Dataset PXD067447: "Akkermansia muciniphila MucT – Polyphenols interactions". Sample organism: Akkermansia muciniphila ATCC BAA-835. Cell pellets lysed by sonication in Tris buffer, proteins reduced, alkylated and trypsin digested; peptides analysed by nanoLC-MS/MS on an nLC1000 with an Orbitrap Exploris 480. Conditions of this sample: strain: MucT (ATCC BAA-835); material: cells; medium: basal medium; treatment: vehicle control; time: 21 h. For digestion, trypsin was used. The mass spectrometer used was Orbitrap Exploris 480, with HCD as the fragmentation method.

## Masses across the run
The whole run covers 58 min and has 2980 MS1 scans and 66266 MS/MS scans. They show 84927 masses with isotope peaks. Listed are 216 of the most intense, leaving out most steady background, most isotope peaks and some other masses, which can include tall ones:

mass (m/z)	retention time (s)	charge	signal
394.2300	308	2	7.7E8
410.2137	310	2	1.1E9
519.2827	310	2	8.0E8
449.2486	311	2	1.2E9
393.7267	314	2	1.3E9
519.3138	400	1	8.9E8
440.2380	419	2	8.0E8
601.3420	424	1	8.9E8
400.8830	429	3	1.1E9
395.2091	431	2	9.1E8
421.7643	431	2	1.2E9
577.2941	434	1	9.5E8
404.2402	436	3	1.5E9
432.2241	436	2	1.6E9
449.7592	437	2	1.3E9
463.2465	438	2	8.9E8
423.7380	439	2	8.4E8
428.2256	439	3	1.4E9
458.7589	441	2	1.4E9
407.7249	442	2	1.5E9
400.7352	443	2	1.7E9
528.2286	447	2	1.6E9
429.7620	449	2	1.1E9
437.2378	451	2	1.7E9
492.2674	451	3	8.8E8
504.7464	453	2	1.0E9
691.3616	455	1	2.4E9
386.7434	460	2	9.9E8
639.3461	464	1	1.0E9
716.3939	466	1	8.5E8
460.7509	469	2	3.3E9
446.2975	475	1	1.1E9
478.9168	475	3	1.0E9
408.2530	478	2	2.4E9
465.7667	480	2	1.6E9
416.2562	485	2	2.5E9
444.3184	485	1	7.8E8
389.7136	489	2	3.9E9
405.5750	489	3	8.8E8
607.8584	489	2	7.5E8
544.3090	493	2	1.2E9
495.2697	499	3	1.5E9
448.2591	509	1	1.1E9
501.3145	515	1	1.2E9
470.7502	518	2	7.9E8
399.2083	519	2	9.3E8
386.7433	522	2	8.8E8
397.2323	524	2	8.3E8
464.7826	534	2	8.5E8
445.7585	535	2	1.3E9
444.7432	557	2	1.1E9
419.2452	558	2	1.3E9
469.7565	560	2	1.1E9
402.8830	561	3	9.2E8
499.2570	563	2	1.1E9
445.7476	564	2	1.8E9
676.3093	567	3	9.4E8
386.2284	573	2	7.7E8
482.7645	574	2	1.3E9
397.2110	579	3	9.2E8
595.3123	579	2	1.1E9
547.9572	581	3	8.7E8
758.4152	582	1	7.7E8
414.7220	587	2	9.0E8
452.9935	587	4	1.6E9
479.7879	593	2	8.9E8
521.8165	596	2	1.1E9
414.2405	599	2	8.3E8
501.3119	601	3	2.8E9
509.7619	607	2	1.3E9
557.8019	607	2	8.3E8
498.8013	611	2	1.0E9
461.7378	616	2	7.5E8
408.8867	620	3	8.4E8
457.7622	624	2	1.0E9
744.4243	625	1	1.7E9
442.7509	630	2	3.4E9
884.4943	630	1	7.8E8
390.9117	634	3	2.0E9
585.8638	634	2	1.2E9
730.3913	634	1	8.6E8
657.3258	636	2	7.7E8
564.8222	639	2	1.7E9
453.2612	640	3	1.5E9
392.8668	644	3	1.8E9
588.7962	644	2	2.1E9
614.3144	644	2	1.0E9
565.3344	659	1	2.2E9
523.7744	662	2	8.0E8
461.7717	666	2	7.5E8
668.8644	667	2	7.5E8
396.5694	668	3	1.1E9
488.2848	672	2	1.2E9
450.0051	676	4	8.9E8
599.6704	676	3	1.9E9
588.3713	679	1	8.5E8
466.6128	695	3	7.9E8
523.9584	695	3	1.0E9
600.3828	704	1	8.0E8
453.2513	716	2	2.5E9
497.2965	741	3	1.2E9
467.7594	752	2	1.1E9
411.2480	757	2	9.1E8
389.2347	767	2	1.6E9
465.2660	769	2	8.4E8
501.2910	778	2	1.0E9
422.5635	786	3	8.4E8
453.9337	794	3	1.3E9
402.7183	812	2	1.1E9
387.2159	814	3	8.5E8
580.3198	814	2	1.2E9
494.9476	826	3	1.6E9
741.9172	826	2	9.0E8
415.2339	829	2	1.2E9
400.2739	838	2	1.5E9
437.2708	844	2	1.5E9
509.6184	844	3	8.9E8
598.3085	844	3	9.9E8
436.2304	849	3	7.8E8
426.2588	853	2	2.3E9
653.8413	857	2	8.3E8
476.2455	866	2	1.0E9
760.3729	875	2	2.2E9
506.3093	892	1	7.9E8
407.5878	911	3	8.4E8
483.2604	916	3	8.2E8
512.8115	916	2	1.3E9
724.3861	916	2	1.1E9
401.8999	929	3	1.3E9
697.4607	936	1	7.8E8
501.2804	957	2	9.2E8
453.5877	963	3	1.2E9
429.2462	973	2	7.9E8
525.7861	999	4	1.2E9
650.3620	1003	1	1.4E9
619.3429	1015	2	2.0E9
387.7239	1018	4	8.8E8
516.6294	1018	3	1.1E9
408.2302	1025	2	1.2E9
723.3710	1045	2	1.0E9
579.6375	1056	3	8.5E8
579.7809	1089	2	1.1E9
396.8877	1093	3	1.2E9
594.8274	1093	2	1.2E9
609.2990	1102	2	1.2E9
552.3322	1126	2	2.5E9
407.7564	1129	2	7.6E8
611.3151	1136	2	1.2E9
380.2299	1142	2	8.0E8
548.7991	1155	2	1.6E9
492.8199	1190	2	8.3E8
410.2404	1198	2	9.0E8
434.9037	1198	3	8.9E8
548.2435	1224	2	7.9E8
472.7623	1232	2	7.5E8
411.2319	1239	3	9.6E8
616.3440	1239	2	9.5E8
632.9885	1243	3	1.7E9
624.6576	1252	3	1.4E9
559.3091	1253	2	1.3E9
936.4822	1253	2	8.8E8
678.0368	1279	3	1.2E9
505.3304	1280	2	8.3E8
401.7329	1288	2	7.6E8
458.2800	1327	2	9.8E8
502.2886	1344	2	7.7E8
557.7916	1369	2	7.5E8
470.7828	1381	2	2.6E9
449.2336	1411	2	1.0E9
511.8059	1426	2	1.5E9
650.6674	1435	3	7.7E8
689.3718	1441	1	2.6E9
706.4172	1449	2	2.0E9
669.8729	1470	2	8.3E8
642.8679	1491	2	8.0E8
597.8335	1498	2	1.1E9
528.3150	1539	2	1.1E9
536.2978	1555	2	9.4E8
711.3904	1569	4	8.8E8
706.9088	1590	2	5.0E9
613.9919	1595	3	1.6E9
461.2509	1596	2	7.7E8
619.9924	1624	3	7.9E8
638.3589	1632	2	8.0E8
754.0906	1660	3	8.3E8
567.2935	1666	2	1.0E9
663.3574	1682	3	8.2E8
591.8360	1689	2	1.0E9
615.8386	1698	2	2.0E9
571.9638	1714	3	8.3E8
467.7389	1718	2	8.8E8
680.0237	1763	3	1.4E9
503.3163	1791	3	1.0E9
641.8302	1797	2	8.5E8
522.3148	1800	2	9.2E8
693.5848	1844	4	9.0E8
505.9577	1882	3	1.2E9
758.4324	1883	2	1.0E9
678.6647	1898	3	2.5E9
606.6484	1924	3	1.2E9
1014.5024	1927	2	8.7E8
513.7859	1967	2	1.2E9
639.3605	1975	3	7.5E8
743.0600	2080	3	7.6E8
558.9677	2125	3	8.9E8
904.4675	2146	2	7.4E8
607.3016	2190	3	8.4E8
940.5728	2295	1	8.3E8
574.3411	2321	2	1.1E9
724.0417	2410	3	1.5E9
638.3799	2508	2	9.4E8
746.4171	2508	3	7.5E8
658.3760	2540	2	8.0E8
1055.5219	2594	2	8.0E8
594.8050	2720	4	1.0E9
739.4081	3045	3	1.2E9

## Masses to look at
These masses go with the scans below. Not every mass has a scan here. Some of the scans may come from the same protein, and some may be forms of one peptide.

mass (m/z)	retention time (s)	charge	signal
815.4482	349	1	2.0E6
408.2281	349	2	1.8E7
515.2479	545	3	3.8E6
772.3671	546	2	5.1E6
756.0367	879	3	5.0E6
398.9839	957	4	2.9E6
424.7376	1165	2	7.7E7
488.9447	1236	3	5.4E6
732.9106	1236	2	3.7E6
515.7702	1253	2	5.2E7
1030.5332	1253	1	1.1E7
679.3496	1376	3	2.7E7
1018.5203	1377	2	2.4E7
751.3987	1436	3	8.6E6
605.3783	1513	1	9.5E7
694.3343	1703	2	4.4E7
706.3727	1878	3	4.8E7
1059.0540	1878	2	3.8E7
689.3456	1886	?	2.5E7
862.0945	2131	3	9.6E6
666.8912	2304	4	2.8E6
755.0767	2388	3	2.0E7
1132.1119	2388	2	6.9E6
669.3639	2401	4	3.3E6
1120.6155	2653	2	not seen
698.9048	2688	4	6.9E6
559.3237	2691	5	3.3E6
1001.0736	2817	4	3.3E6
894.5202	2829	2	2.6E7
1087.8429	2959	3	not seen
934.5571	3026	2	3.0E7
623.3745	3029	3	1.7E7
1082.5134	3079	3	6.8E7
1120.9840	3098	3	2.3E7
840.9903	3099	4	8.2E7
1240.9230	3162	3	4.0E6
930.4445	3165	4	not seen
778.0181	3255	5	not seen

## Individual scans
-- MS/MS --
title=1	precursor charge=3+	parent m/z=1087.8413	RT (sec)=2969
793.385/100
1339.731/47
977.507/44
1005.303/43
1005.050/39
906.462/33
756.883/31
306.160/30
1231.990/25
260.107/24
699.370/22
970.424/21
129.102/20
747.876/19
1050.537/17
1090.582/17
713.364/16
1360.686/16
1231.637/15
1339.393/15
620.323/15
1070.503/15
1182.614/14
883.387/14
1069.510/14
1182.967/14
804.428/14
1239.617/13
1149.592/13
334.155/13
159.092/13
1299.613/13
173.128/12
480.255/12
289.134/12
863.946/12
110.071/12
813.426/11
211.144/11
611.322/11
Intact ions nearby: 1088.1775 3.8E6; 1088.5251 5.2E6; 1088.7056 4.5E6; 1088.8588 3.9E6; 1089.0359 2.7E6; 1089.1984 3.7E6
Candidates, best first:
* AMGMQFMDDAIWQKLQQGIVSPEEAYM[Oxidation]K (low, 60%)
Protein: Twitching motility protein (Amuc_0166, B2ULW6), if the peptide is right
Peak assignments: 260.11 is b3, 970.42 is y8, 129.10 is y1-H2O, 883.39 is y7, 1239.62 is y11, 159.09 is imm W

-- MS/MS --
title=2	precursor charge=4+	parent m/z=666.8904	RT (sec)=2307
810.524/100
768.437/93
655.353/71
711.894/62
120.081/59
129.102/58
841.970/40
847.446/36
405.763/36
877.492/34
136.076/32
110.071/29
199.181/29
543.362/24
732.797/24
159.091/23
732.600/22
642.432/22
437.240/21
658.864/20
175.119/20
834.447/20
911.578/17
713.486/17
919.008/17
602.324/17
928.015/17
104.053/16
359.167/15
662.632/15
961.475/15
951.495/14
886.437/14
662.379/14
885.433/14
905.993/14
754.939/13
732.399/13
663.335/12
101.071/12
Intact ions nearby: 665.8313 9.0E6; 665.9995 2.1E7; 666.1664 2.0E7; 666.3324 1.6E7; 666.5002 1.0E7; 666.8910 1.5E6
Candidates, best first:
* RSDKPGRVAVNEILFATPAVAAIIR (fairly high, 90%)
Protein: Twitching motility protein (Amuc_0166, B2ULW6)
Peak assignments: 810.52 is y8, 768.44 is b14 2+, 655.35 is b12 2+, 711.89 is b13 2+, 120.08 is imm F, 841.97 is b15 2+, 405.76 is y8 2+, 877.49 is b16 2+, 543.36 is y5, 642.43 is y6, 437.24 is b12 3+, 175.12 is y1, 911.58 is y9, 919.01 is b17-H2O 2+, 928.02 is b17 2+, 359.17 is b3, 662.63 is p-NH3 4+, 662.38 is p-H2O 4+

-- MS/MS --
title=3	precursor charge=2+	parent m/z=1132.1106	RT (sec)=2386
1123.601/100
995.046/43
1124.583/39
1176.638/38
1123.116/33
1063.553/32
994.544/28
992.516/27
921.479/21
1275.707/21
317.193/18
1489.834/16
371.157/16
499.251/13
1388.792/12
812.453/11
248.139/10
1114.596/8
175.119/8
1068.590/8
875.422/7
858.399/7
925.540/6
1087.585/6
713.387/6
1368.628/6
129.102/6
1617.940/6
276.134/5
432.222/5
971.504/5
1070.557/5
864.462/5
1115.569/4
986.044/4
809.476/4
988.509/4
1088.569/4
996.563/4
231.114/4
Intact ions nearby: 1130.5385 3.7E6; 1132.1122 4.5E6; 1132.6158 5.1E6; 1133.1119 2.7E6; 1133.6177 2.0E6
Candidates, best first:
* QFPSADKTLVLAAGGYVIDAAR (high, 99%)
Protein: LysM domain-containing protein (Amuc_0977, B2UQS4)
Peak assignments: 1123.60 is p-NH3 2+, 995.05 is y20 2+ iso1, 1176.64 is y12, 1063.55 is y11, 994.54 is y20 2+, 992.52 is y10, 921.48 is y9, 1275.71 is y13, 317.19 is y3, 1489.83 is y15, 371.16 is int(PSAD), 499.25 is int(PSADK), 1388.79 is y14, 248.14 is a2, 175.12 is y1, 875.42 is b8, 858.40 is b8-NH3, 1087.59 is b10, 1617.94 is y16, 276.13 is b2, 432.22 is y4, 1070.56 is b10-NH3, 864.46 is y8, 809.48 is y16 2+, 988.51 is b9

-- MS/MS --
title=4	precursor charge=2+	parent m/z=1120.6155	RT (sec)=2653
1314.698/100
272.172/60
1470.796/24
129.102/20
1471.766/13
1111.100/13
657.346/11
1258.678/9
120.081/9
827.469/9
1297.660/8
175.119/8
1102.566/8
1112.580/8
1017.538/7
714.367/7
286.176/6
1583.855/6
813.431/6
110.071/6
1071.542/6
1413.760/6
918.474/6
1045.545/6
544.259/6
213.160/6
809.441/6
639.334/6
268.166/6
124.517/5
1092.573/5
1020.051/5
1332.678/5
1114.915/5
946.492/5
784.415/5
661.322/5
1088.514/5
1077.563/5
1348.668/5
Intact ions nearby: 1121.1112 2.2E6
Candidates, best first:
* IATLEELGVPTVVKEFAHMR (fairly high, 90%)
Protein: Twitching motility protein (Amuc_0166, B2ULW6)
Peak assignments: 1314.70 is y11, 1470.80 is y13, 657.35 is b6, 120.08 is imm F, 1297.66 is y11-NH3, 175.12 is y1, 1017.54 is y8, 286.18 is b3, 1583.86 is y14, 110.07 is imm H, 1413.76 is y12, 918.47 is y7, 809.44 is b8-H2O, 639.33 is b6-H2O, 268.17 is b3-H2O, 1020.05 is y18-NH3 2+, 661.32 is y5

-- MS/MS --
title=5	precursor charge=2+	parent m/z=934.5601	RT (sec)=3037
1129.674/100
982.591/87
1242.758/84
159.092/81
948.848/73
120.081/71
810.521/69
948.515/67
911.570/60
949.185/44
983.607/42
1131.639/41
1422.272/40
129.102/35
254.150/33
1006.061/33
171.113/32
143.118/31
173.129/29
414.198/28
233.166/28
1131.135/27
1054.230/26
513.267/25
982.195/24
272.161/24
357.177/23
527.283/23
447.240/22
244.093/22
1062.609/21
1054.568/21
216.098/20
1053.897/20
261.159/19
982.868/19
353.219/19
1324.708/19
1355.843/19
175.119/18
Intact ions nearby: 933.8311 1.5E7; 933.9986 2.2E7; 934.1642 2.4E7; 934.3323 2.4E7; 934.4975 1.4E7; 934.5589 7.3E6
Compared with scan 2, this peptide measures about 796.43 Da lighter. Recurring here: that scan's y1, y8 and y9.
Candidates, best first:
* VAVNEILFATPAVAAIIR (fairly high, 90%)
Protein: Twitching motility protein (Amuc_0166, B2ULW6)
Peak assignments: 1129.67 is y11, 1242.76 is y12, 120.08 is imm F, 810.52 is y8, 911.57 is y9, 171.11 is b2, 143.12 is a2, 414.20 is int(AVNE), 513.27 is b5, 357.18 is int(NEI), 1355.84 is y13, 175.12 is y1

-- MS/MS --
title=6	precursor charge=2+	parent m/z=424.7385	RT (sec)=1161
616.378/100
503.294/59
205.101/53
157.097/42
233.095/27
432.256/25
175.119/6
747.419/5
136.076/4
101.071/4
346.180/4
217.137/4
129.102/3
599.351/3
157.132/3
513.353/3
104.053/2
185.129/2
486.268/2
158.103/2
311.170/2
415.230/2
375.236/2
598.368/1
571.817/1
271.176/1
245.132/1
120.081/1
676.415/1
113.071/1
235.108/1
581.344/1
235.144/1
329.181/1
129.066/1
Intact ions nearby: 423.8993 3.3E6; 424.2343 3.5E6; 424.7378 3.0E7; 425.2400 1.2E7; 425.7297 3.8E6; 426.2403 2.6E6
Candidates, best first:
* TMLAGSLR (low, 50%)
* TMLAGSIR (low, 50%)
The I/L forms fit the peaks equally well.
Protein: Twitching motility protein (Amuc_0166, B2ULW6)
Peak assignments for the first candidate: 616.38 is y6, 503.29 is y5, 205.10 is a2, 233.10 is b2, 432.26 is y4, 175.12 is y1, 747.42 is y7, 101.07 is int(AG-CO), 346.18 is b3, 217.14 is int(ML-CO), 599.35 is y6-NH3, 157.13 is int(LA-CO), 104.05 is imm M, 185.13 is int(LA), 486.27 is y5-NH3, 415.23 is y4-NH3, 375.24 is y3, 598.37 is y6-H2O, 271.18 is y2-NH3, 245.13 is int(ML), 329.18 is int(LAGS), 129.07 is int(AG)

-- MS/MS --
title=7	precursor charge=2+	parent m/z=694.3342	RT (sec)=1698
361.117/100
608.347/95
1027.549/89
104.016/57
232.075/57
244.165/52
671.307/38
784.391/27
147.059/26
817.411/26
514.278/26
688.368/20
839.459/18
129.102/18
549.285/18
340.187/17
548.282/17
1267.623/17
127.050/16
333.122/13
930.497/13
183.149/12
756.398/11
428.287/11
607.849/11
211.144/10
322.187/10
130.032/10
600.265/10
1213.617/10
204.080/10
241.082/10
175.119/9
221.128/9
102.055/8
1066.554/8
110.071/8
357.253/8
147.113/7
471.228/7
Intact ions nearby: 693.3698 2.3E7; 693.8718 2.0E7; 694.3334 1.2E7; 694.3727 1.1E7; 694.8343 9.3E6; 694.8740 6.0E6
Candidates, best first: no confident match

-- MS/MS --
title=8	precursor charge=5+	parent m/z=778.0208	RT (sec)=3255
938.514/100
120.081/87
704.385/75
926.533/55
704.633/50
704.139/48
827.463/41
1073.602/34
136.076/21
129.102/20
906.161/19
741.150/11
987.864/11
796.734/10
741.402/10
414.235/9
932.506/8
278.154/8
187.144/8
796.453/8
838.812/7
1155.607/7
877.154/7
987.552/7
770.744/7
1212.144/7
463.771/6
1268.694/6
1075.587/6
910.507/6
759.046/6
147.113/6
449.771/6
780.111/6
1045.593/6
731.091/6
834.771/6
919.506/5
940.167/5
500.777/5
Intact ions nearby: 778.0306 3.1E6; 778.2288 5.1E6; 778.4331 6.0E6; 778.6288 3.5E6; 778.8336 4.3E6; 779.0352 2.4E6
Candidates, best first:
* TIDRIIDVFPSDQQSQVRTMLAGSLRGVVAQLLMK (very low, 30%)
* TIDRIIDVFPSDQQSQVRTMLAGSIRGVVAQLLMK (very low, 30%)
The I/L forms fit the peaks equally well.
Protein: Twitching motility protein (Amuc_0166, B2ULW6), if the peptide is right
Peak assignments for the first candidate: 938.51 is y26 3+, 120.08 is imm F, 926.53 is b8, 827.46 is b7, 1073.60 is b9, 129.10 is y1-H2O, 906.16 is y25 3+, 414.24 is b7 2+, 278.15 is y2, 187.14 is a2, 838.81 is y23 3+, 877.15 is y24 3+, 463.77 is b8 2+, 147.11 is y1

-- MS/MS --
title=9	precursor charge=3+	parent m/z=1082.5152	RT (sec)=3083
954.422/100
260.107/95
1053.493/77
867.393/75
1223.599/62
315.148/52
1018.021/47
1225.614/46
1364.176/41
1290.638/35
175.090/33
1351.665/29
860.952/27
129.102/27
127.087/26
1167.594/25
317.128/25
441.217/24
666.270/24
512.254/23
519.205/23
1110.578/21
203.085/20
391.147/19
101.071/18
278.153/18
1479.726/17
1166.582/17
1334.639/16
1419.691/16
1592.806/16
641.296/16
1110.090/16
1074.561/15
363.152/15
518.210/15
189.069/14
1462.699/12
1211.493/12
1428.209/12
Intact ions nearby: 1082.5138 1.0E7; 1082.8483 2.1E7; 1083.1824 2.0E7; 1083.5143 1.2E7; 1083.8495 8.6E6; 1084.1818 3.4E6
Candidates, best first:
* AMGMQFMDDAIWQKLQQGIVSPEEAYMK (high, 99%)
Protein: Twitching motility protein (Amuc_0166, B2ULW6)
Peak assignments: 954.42 is y8, 260.11 is b3, 1053.49 is y9, 867.39 is y7, 1223.60 is y11, 315.15 is int(WQ), 1018.02 is y17 2+, 1290.64 is y22 2+, 175.09 is a2, 1351.67 is y12, 860.95 is y15 2+, 129.10 is y1-H2O, 1167.59 is y20 2+, 317.13 is int(GMQ), 441.22 is y3, 666.27 is b6, 512.25 is y4, 519.21 is b5, 203.09 is b2, 391.15 is b4, 101.07 is imm Q, 278.15 is y2, 1479.73 is y13, 1166.58 is y10, 1334.64 is y12-NH3, 1419.69 is y24-NH3 2+, 1592.81 is y14, 641.30 is y5, 1110.09 is y19 2+, 1074.56 is y18 2+, 363.15 is a4, 189.07 is int(MG), 1462.70 is y13-NH3, 1211.49 is b11

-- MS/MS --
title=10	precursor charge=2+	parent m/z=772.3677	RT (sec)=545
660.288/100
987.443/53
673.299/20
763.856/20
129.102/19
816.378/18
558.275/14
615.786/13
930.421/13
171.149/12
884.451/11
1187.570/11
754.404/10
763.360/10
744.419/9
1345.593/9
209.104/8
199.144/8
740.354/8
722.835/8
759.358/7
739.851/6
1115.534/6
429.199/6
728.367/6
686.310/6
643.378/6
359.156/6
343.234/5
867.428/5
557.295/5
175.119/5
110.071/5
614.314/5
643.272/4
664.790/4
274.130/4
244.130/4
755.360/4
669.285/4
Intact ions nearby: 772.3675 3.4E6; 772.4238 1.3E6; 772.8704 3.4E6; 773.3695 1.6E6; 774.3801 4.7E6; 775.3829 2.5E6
Candidates, best first:
* VVDDKGNGVPCNNGR (high, 99%)
Protein: PEP-CTERM protein-sorting domain-containing protein (Amuc_1978, B2UNS5)
Peak assignments: 660.29 is y6, 987.44 is y10, 673.30 is y13 2+, 763.86 is p-NH3 2+, 816.38 is y8, 558.28 is y11 2+, 615.79 is y12 2+, 930.42 is y9, 171.15 is a2, 884.45 is b9, 763.36 is p-H2O 2+, 1345.59 is y13, 199.14 is b2, 722.84 is y14 2+, 759.36 is y7, 1115.53 is y11, 429.20 is b4, 359.16 is int(DDK), 867.43 is b9-NH3, 557.30 is b5, 175.12 is y1, 614.31 is b6, 664.79 is y13-NH3 2+, 244.13 is int(DK)

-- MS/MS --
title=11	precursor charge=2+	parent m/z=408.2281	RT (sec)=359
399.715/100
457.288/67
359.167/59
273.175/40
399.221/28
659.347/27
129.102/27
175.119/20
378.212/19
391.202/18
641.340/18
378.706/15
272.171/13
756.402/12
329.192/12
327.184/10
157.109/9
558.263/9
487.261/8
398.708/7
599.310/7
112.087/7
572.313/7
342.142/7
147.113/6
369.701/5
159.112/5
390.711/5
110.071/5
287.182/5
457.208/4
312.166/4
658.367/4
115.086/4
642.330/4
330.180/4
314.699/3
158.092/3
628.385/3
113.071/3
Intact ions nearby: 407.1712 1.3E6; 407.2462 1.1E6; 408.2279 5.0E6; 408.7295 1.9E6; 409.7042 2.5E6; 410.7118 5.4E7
Candidates, best first:
* RSDKPGR (high, 99%)
Protein: Twitching motility protein (Amuc_0166, B2ULW6)
Peak assignments: 399.72 is p-NH3 2+, 457.29 is y4, 359.17 is b3, 399.22 is p-H2O 2+, 659.35 is y6, 175.12 is y1, 641.34 is b6, 329.19 is y3, 157.11 is y1-H2O, 487.26 is b4, 112.09 is imm R-NH3, 572.31 is y5, 342.14 is b3-NH3, 312.17 is y3-NH3, 642.33 is y6-NH3, 330.18 is y6 2+, 158.09 is y1-NH3

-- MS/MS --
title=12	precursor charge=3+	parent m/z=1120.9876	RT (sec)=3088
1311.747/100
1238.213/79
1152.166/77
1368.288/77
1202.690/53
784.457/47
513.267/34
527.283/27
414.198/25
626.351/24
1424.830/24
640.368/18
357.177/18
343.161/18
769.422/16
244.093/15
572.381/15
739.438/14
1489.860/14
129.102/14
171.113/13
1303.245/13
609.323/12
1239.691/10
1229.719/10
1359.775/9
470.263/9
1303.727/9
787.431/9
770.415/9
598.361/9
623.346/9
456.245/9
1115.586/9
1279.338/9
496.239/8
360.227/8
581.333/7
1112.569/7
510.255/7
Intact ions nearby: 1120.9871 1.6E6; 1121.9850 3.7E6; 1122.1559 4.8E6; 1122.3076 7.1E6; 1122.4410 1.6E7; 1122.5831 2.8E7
Candidates, best first:
* VAVNEILFATPAVAAIIREGATQKIPDVIVGGK (fairly high, 90%)
Protein: Twitching motility protein (Amuc_0166, B2ULW6)
Peak assignments: 1311.75 is y26 2+, 1238.21 is y25 2+, 1152.17 is y23 2+, 1368.29 is y27 2+, 1202.69 is y24 2+, 784.46 is y8, 513.27 is b5, 414.20 is int(AVNE), 626.35 is b6, 1424.83 is y28 2+, 357.18 is int(NEI), 343.16 is int(VNE), 244.09 is int(NE), 572.38 is y6, 739.44 is b7, 129.10 is y1-H2O, 171.11 is b2, 1303.25 is y26-NH3 2+, 609.32 is b6-NH3, 1229.72 is y25-NH3 2+, 1359.78 is y27-NH3 2+, 470.26 is int(NEIL), 456.25 is int(VNEI), 496.24 is b5-NH3, 360.23 is y4, 581.33 is int(PDVIVG)

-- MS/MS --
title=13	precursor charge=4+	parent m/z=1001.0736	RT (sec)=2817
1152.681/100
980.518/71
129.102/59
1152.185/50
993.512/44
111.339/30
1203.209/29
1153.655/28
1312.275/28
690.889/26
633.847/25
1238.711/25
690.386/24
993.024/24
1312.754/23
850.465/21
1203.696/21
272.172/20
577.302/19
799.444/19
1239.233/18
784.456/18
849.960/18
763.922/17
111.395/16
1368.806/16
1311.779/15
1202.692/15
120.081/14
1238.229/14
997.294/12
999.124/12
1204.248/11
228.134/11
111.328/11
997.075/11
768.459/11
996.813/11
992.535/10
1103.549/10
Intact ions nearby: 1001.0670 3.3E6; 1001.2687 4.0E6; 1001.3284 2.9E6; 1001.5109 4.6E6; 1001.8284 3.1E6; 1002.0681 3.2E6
Compared with scan 12, this peptide measures about 640.32 Da heavier. Recurring here: scan 12's y8, y23 2+, y24 2+ and y25 2+.
Candidates, best first:
* SDKPGRVAVNEILFATPAVAAIIREGATQKIPDVIVGGK (low, 60%)
Protein: Twitching motility protein (Amuc_0166, B2ULW6), if the peptide is right
Peak assignments: 1152.68 is y23 2+ iso1, 129.10 is y1-H2O, 1152.19 is y23 2+, 690.89 is b13 2+ iso1, 633.85 is b12 2+, 690.39 is b13 2+, 850.47 is b16 2+ iso1, 577.30 is b11 2+, 799.44 is b15 2+, 784.46 is y8, 849.96 is b16 2+, 763.92 is b14 2+, 1202.69 is y24 2+, 120.08 is imm F, 1238.23 is y25 2+, 768.46 is y23 3+, 996.81 is p-NH3 4+

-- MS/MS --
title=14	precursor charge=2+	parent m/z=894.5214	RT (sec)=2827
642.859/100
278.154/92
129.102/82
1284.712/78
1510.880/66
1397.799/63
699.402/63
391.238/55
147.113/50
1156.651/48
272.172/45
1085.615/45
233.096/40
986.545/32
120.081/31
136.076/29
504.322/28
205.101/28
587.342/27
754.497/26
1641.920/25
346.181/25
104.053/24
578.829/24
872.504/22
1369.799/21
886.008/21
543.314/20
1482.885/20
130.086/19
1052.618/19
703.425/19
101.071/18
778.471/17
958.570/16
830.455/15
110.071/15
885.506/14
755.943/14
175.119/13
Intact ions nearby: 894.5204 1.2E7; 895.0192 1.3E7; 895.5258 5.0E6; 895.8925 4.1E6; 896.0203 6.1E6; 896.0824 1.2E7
Candidates, best first:
* TMLAGSLRGVVAQLLMK (low, 50%)
* TMLAGSIRGVVAQLLMK (low, 50%)
The I/L forms fit the peaks equally well.
Protein: Twitching motility protein (Amuc_0166, B2ULW6)
Peak assignments for the first candidate: 642.86 is b13 2+, 278.15 is y2, 129.10 is y1-H2O, 1284.71 is b13, 1510.88 is b15, 1397.80 is b14, 699.40 is b14 2+, 391.24 is y3, 147.11 is y1, 1156.65 is b12, 1085.62 is b11, 233.10 is b2, 986.55 is b10, 504.32 is y4, 205.10 is a2, 1641.92 is b16, 346.18 is b3, 104.05 is imm M, 578.83 is b12 2+, 1369.80 is a14, 886.01 is p-NH3 2+, 543.31 is b11 2+, 1482.89 is a15, 130.09 is y1-NH3, 703.43 is y6, 101.07 is imm Q, 778.47 is y15 2+, 958.57 is y9, 830.46 is b8, 885.51 is p-H2O 2+, 755.94 is b15 2+

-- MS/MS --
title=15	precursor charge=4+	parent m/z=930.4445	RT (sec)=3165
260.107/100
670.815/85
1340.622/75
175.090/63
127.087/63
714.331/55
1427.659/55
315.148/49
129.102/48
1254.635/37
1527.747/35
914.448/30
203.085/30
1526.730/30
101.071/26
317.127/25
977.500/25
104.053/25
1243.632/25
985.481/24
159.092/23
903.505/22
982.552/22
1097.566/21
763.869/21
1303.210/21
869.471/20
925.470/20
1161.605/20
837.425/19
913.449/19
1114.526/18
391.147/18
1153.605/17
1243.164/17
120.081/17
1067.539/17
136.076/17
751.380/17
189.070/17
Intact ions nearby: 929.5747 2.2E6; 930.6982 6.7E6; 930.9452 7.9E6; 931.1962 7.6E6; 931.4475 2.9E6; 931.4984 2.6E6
Against scan 9, this peptide measures about 473.23 Da heavier. Recurring here: that scan's b2, b3 and b4. Shifted by that mass: scan 9's y2 to 751.38 (y6 here), y3 to 914.45 (y7 here), y4 to 985.48 (y8 here), y5 to 1114.53 (y9 here), y7 to 1340.62 (y11 here).
Candidates, best first:
* AMGMQFMDDAIWQKLQQGIVSPEEAYMKCIEK (fairly high, 90%)
Protein: Twitching motility protein (Amuc_0166, B2ULW6)
Peak assignments: 260.11 is b3, 670.82 is y11 2+, 1340.62 is y11, 175.09 is a2, 714.33 is y12 2+, 1427.66 is y12, 315.15 is int(WQ), 129.10 is y1-H2O, 1254.64 is y21 2+, 1527.75 is y13 iso1, 914.45 is y7, 203.09 is b2, 1526.73 is y13, 101.07 is imm Q, 317.13 is int(GMQ), 104.05 is imm M, 985.48 is y8, 159.09 is imm W, 1097.57 is y19 2+, 763.87 is y13 2+, 1161.61 is y20 2+, 1114.53 is y9, 391.15 is b4, 120.08 is imm F, 136.08 is imm Y, 751.38 is y6, 189.07 is int(MG)

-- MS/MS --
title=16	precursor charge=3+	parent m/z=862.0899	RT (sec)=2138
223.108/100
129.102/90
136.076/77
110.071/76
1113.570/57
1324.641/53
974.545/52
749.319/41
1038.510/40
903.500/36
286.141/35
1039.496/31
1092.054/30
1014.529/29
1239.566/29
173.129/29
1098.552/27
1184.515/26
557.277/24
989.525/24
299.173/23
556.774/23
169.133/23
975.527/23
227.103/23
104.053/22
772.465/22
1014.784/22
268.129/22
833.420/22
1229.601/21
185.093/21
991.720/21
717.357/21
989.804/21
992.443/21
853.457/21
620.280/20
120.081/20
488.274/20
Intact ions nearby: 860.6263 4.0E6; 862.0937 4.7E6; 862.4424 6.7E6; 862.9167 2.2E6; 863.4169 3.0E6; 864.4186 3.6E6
Candidates, best first:
* SPGFYLSRQDCNELAMLTRPGTK (fairly high, 90%)
Protein: LysM domain-containing protein (Amuc_0977, B2UQS4)
Peak assignments: 129.10 is y1-H2O, 136.08 is imm Y, 974.55 is y9, 749.32 is b13 2+, 903.50 is y8, 1098.55 is y19 2+, 104.05 is imm M, 772.47 is y7, 185.09 is b2, 717.36 is y13 2+, 120.08 is imm F

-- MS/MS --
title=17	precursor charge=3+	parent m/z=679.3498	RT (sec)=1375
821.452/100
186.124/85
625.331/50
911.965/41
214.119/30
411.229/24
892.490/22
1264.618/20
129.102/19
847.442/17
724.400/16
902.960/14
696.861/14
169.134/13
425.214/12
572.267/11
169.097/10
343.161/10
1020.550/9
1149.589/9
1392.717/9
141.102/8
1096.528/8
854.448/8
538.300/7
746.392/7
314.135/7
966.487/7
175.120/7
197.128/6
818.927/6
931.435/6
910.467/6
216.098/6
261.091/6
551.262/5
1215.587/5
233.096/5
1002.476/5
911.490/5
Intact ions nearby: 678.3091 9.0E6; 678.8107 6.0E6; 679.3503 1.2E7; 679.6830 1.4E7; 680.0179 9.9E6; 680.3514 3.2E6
Candidates, best first:
* NVETTVKDEQAPVSIYSR (high, 99%)
Protein: LysM domain-containing protein (Amuc_0977, B2UQS4)
Peak assignments: 821.45 is y7, 186.12 is a2, 625.33 is y5, 911.97 is y16 2+, 214.12 is b2, 411.23 is y7 2+, 892.49 is y8, 1264.62 is y11, 847.44 is y15 2+, 724.40 is y6, 902.96 is y16-H2O 2+, 696.86 is y12 2+, 169.13 is int(PV-CO), 425.21 is y3, 169.10 is int(AP), 343.16 is b3, 1020.55 is y9, 1149.59 is y10, 1392.72 is y12, 141.10 is int(AP-CO), 538.30 is y4, 746.39 is y13 2+, 175.12 is y1, 197.13 is int(PV), 1215.59 is b11

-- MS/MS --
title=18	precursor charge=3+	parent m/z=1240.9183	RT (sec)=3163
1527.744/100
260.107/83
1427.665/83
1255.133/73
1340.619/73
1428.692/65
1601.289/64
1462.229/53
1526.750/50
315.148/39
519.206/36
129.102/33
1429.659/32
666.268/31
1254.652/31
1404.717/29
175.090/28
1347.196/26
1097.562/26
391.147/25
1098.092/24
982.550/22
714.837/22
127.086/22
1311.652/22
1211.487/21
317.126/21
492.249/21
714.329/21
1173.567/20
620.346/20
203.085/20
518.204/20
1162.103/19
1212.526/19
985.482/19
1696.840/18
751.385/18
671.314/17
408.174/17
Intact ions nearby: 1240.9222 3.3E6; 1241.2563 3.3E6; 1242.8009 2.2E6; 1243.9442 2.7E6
Candidates, best first:
* AMGMQFMDDAIWQ[Deamidated]KLQQGIVSPEEAYMKCIEK as its M+1 isotope (low, 60%)
* AMGMQFMDDAIWQKLQQ[Deamidated]GIVSPEEAYMKCIEK as its M+1 isotope (very low, 15%)
* AMGMQFMDDAIWQKLQ[Deamidated]QGIVSPEEAYMKCIEK as its M+1 isotope (very low, 15%)
Protein: Twitching motility protein (Amuc_0166, B2ULW6)
Peak assignments for the first candidate: 1527.74 is y26 2+, 260.11 is b3, 1427.67 is y12, 1255.13 is y21 2+, 1340.62 is y11, 1601.29 is y27 2+, 1462.23 is y25 2+, 1526.75 is y13, 519.21 is b5, 129.10 is y1-H2O, 666.27 is b6, 1404.72 is y24 2+, 175.09 is a2, 1347.20 is y23 2+, 1097.56 is y19 2+, 391.15 is b4, 1311.65 is y22 2+, 1211.49 is b11, 317.13 is int(GMQ), 492.25 is y4, 714.33 is y12 2+, 620.35 is y5, 203.09 is b2, 1162.10 is y20 2+, 985.48 is y8, 1696.84 is y15, 751.39 is y6

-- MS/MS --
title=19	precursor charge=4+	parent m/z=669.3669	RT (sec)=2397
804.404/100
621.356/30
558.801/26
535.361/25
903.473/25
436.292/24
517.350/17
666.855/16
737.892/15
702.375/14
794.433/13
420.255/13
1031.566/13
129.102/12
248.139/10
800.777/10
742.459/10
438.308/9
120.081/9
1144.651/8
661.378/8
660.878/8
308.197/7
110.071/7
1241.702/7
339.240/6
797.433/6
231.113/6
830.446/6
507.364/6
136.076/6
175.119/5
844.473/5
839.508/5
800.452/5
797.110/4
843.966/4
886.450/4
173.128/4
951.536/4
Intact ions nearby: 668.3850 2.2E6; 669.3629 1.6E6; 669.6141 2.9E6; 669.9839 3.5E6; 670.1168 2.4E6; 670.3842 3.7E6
Candidates, best first:
* QFPSADKTLVLAAGGYVIDAARGTPR (fairly high, 90%)
Protein: LysM domain-containing protein (Amuc_0977, B2UQS4)
Peak assignments: 666.86 is y13 2+, 737.89 is y15 2+, 702.38 is y14 2+, 794.43 is y16 2+, 248.14 is a2, 120.08 is imm F, 136.08 is imm Y, 175.12 is y1, 844.47 is y17 2+ iso1, 843.97 is y17 2+

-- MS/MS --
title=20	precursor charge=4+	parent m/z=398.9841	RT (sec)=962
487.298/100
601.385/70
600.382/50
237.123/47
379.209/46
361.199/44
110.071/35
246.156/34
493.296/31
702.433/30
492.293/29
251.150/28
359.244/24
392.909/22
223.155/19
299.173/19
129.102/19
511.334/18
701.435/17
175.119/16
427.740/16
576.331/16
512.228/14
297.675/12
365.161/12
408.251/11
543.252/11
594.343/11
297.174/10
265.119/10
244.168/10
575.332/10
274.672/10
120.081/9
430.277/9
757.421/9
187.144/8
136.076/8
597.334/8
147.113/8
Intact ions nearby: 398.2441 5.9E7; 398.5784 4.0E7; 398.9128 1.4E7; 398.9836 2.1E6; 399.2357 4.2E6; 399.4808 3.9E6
Candidates, best first:
* IRQLLDPNGPDVKK (fairly high, 90%)
Protein: LysM domain-containing protein (Amuc_0977, B2UQS4)
Peak assignments: 129.10 is y1-H2O, 511.33 is b4, 427.74 is y8 2+, 757.42 is y7, 147.11 is y1
Probable co-eluting peptide: HIQLTLSRPK (3+), giving 244.17 is y2, 251.15 is b2, 379.21 is b3, 487.30 is y4, 492.29 is b4, 600.38 is y5, 701.44 is y6

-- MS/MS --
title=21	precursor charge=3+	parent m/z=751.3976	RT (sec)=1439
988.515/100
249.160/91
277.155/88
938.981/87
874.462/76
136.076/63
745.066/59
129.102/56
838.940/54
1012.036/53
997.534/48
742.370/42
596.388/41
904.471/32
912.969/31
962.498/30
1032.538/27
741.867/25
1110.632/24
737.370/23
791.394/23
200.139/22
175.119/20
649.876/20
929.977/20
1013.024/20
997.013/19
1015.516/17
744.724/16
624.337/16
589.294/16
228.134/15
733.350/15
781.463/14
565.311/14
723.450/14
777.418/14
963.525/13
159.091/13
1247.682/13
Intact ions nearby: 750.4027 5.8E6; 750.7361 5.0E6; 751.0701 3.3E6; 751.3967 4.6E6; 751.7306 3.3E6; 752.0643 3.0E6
Candidates, best first:
* YLVEAGGSDLHLSEGQPPKVR (high, 99%)
Protein: Twitching motility protein (Amuc_0166, B2ULW6)
Peak assignments: 988.52 is y19 2+, 249.16 is a2, 277.16 is b2, 938.98 is y18 2+, 874.46 is y17 2+, 136.08 is imm Y, 838.94 is y16 2+, 997.53 is y9, 596.39 is y5, 1110.63 is y10, 175.12 is y1, 929.98 is y18-H2O 2+, 624.34 is y11 2+, 781.46 is y7, 1247.68 is y11

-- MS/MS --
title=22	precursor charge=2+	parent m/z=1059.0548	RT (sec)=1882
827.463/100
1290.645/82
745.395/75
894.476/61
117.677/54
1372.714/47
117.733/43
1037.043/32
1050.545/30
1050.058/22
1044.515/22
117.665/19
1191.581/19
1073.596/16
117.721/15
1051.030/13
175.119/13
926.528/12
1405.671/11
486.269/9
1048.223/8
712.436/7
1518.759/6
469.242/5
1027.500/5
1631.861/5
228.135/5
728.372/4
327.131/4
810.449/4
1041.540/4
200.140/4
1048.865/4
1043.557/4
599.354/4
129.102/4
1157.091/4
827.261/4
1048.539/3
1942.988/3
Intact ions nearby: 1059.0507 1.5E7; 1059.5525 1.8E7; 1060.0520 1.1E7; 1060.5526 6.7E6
Candidates, best first:
* TIDRIIDVFPSDQQSQVR (high, 99%)
Protein: Twitching motility protein (Amuc_0166, B2ULW6)
Peak assignments: 827.46 is b7, 1290.65 is y11, 745.40 is y6, 894.48 is y15 2+, 1372.71 is b12, 1050.55 is p-NH3 2+, 1050.06 is p-H2O 2+, 1044.52 is y9, 1191.58 is y10, 1073.60 is b9, 175.12 is y1, 926.53 is b8, 1405.67 is y12, 486.27 is b4, 712.44 is b6, 1518.76 is y13, 469.24 is b4-NH3, 1631.86 is y14, 228.14 is int(QV), 728.37 is y6-NH3, 200.14 is int(QV-CO), 599.35 is b5, 1942.99 is b17

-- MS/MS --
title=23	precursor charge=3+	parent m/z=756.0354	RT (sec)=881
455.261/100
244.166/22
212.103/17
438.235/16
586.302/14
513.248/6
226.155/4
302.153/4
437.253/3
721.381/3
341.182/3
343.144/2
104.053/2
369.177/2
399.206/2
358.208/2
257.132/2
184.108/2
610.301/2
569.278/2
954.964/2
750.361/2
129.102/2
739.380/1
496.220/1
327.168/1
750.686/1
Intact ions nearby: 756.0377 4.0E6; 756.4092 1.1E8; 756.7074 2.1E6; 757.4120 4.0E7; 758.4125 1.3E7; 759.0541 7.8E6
Candidates, best first: unknown

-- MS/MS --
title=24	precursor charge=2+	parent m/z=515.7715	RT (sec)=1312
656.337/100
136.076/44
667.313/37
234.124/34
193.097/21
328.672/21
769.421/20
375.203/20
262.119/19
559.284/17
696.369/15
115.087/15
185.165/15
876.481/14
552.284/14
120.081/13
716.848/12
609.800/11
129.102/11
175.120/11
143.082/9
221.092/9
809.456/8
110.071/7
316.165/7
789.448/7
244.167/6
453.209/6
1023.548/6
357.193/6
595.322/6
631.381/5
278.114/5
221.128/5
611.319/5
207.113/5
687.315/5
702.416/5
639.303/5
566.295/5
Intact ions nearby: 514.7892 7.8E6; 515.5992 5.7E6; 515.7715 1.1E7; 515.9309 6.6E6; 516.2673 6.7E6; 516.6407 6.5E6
Candidates, best first:
* NFLPPESAR (high, 99%)
Protein: Twitching motility protein (Amuc_0166, B2ULW6)
Peak assignments: 656.34 is y6, 234.12 is a2, 328.67 is y6 2+, 769.42 is y7, 375.20 is b3, 262.12 is b2, 559.28 is y5, 552.28 is b5-NH3, 120.08 is imm F, 175.12 is y1, 316.17 is y3-NH3, 357.19 is b3-H2O

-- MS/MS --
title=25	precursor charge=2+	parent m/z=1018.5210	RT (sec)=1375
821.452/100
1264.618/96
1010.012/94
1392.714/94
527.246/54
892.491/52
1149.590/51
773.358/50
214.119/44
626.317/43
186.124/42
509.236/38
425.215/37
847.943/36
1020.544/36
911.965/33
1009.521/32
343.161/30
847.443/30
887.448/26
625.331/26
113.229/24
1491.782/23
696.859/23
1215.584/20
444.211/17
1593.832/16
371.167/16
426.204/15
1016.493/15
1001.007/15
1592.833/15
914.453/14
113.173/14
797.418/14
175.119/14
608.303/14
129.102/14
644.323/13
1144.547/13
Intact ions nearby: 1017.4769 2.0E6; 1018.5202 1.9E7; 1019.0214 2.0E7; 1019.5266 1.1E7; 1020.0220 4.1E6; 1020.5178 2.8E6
Same neutral mass as scan 17, in a different charge state and at about the same time. Shared peaks include that scan's y8, y9, y10, y11, y12, y12 2+, y15 2+ and y16 2+.
Candidates, best first:
* NVETTVKDEQAPVSIYSR (high, 99%)
Protein: LysM domain-containing protein (Amuc_0977, B2UQS4)
Peak assignments: 821.45 is y7, 1264.62 is y11, 1010.01 is p-NH3 2+, 1392.71 is y12, 527.25 is b5-H2O, 892.49 is y8, 1149.59 is y10, 214.12 is b2, 626.32 is b6-H2O, 186.12 is a2, 425.22 is y3, 847.94 is y15 2+ iso1, 1020.54 is y9, 911.97 is y16 2+, 1009.52 is p-H2O 2+, 343.16 is b3, 847.44 is y15 2+, 887.45 is b8, 625.33 is y5, 1491.78 is y13, 696.86 is y12 2+, 1215.58 is b11, 444.21 is b4, 1593.83 is y14 iso1, 1016.49 is b9, 1592.83 is y14, 175.12 is y1, 608.30 is b11 2+, 644.32 is b6, 1144.55 is b10

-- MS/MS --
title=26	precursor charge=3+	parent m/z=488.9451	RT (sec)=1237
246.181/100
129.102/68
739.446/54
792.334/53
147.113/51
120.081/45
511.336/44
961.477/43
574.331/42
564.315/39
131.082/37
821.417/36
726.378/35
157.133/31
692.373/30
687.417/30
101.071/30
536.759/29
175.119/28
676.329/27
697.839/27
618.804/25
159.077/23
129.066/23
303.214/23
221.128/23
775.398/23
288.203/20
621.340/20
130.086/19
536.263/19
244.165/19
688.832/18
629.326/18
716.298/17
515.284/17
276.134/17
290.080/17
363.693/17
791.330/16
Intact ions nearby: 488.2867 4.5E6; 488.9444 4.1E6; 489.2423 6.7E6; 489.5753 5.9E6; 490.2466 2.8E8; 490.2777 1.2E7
Against scan 20, this peptide measures about 128.09 Da lighter. The peaks in common include scan 20's b4 and y1. Shifted by that mass, divided by the ion's charge: scan 20's y7 to 629.33 (y6 here), y8 2+ to 363.69 (y7 2+ here).
Candidates, best first:
* IRQLLDPNGPDVK (high, 99%)
Protein: LysM domain-containing protein (Amuc_0977, B2UQS4)
Peak assignments: 246.18 is y2, 129.10 is y1-H2O, 739.45 is b6, 147.11 is y1, 511.34 is b4, 726.38 is y7, 101.07 is imm Q, 130.09 is y1-NH3, 629.33 is y6, 515.28 is y5, 363.69 is y7 2+

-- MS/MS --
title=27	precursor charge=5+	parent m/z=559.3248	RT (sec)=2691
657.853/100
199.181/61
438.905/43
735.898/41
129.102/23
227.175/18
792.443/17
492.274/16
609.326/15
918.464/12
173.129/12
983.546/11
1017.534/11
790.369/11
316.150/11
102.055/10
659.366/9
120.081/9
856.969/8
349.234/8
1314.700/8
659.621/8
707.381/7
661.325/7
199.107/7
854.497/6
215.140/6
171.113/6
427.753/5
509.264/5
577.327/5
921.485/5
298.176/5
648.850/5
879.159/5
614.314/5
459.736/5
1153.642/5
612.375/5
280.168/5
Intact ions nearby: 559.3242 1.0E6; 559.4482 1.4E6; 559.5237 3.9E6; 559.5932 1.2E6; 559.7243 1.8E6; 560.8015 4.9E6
Compared with scan 4, this peptide measures about 552.37 Da heavier. Shared peaks include that scan's y5, y7, y8 and y11.
Candidates, best first:
* LIPTKIATLEELGVPTVVKEFAHMR (fairly high, 90%)
Protein: Twitching motility protein (Amuc_0166, B2ULW6)
Peak assignments: 657.85 is y11 2+, 199.18 is a2, 438.91 is y11 3+, 735.90 is y13 2+, 227.18 is b2, 792.44 is y14 2+, 609.33 is y10 2+, 918.46 is y7, 1017.53 is y8, 790.37 is y6, 102.06 is imm E, 120.08 is imm F, 856.97 is y15 2+, 1314.70 is y11, 707.38 is y12 2+, 661.33 is y5, 199.11 is int(PT), 215.14 is int(TL), 171.11 is int(LG), 509.26 is y8 2+, 921.49 is y16 2+, 298.18 is int(VPT), 648.85 is y11-H2O 2+, 459.74 is y7 2+, 612.38 is int(PTKIAT), 280.17 is int(VPT-H2O)

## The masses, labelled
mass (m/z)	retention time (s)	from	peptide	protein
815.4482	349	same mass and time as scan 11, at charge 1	RSDKPGR	Twitching motility protein (B2ULW6)
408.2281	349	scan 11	RSDKPGR	Twitching motility protein (B2ULW6)
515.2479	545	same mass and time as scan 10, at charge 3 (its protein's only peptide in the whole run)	VVDDKGNGVPCNNGR	PEP-CTERM protein-sorting domain-containing protein (B2UNS5) (rests on one peptide)
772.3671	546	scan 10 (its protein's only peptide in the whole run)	VVDDKGNGVPCNNGR	PEP-CTERM protein-sorting domain-containing protein (B2UNS5) (rests on one peptide)
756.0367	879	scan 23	unknown	-
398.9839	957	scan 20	IRQLLDPNGPDVKK	LysM domain-containing protein (B2UQS4)
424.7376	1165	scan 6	TMLAGSLR (I or L uncertain)	Twitching motility protein (B2ULW6)
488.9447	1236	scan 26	IRQLLDPNGPDVK	LysM domain-containing protein (B2UQS4)
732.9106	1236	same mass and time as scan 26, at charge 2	IRQLLDPNGPDVK	LysM domain-containing protein (B2UQS4)
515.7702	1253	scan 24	NFLPPESAR	Twitching motility protein (B2ULW6)
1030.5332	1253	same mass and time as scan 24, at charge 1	NFLPPESAR	Twitching motility protein (B2ULW6)
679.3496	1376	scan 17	NVETTVKDEQAPVSIYSR	LysM domain-containing protein (B2UQS4)
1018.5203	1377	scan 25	NVETTVKDEQAPVSIYSR	LysM domain-containing protein (B2UQS4)
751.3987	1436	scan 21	YLVEAGGSDLHLSEGQPPKVR	Twitching motility protein (B2ULW6)
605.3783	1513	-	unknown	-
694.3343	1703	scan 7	unknown	-
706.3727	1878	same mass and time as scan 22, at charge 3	TIDRIIDVFPSDQQSQVR	Twitching motility protein (B2ULW6)
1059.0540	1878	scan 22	TIDRIIDVFPSDQQSQVR	Twitching motility protein (B2ULW6)
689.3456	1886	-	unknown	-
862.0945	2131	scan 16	SPGFYLSRQDCNELAMLTRPGTK	LysM domain-containing protein (B2UQS4)
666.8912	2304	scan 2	RSDKPGRVAVNEILFATPAVAAIIR	Twitching motility protein (B2ULW6)
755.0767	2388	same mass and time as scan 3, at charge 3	QFPSADKTLVLAAGGYVIDAAR	LysM domain-containing protein (B2UQS4)
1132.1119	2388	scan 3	QFPSADKTLVLAAGGYVIDAAR	LysM domain-containing protein (B2UQS4)
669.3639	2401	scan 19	QFPSADKTLVLAAGGYVIDAARGTPR	LysM domain-containing protein (B2UQS4)
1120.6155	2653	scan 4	IATLEELGVPTVVKEFAHMR	Twitching motility protein (B2ULW6)
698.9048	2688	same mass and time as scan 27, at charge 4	LIPTKIATLEELGVPTVVKEFAHMR	Twitching motility protein (B2ULW6)
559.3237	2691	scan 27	LIPTKIATLEELGVPTVVKEFAHMR	Twitching motility protein (B2ULW6)
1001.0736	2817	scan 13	SDKPGRVAVNEILFATPAVAAIIREGATQKIPDVIVGGK (uncertain)	Twitching motility protein (B2ULW6), if the peptide is right
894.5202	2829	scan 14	TMLAGSLRGVVAQLLMK (I or L uncertain)	Twitching motility protein (B2ULW6)
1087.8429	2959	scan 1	AMGMQFMDDAIWQKLQQGIVSPEEAYM[Oxidation]K (uncertain)	Twitching motility protein (B2ULW6), if the peptide is right
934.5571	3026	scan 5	VAVNEILFATPAVAAIIR	Twitching motility protein (B2ULW6)
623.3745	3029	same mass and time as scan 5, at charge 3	VAVNEILFATPAVAAIIR	Twitching motility protein (B2ULW6)
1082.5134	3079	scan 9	AMGMQFMDDAIWQKLQQGIVSPEEAYMK	Twitching motility protein (B2ULW6)
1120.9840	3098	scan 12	VAVNEILFATPAVAAIIREGATQKIPDVIVGGK	Twitching motility protein (B2ULW6)
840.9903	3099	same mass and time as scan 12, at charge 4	VAVNEILFATPAVAAIIREGATQKIPDVIVGGK	Twitching motility protein (B2ULW6)
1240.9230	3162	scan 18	AMGMQFMDDAIWQ[Deamidated]KLQQGIVSPEEAYMKCIEK as its M+1 isotope (uncertain)	Twitching motility protein (B2ULW6)
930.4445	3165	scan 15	AMGMQFMDDAIWQKLQQGIVSPEEAYMKCIEK	Twitching motility protein (B2ULW6)
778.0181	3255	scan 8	TIDRIIDVFPSDQQSQVRTMLAGSLRGVVAQLLMK (only a guess)	Twitching motility protein (B2ULW6), if the peptide is right

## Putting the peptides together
- Scans 2, 4, 5, 6, 9, 11, 12, 14, 15, 18, 21, 22, 24 and 27: 13 peptides of Twitching motility protein (Amuc_0166, B2ULW6). These scans cover residues 10-30, 99-123, 237-343 and 348-356 of its 364 residues. Scans 1, 8 and 13 may belong here too.
- Scans 3, 16, 17, 19, 20, 25 and 26: 6 peptides of LysM domain-containing protein (Amuc_0977, B2UQS4). These scans cover residues 69-82 and 165-231 of its 242 residues.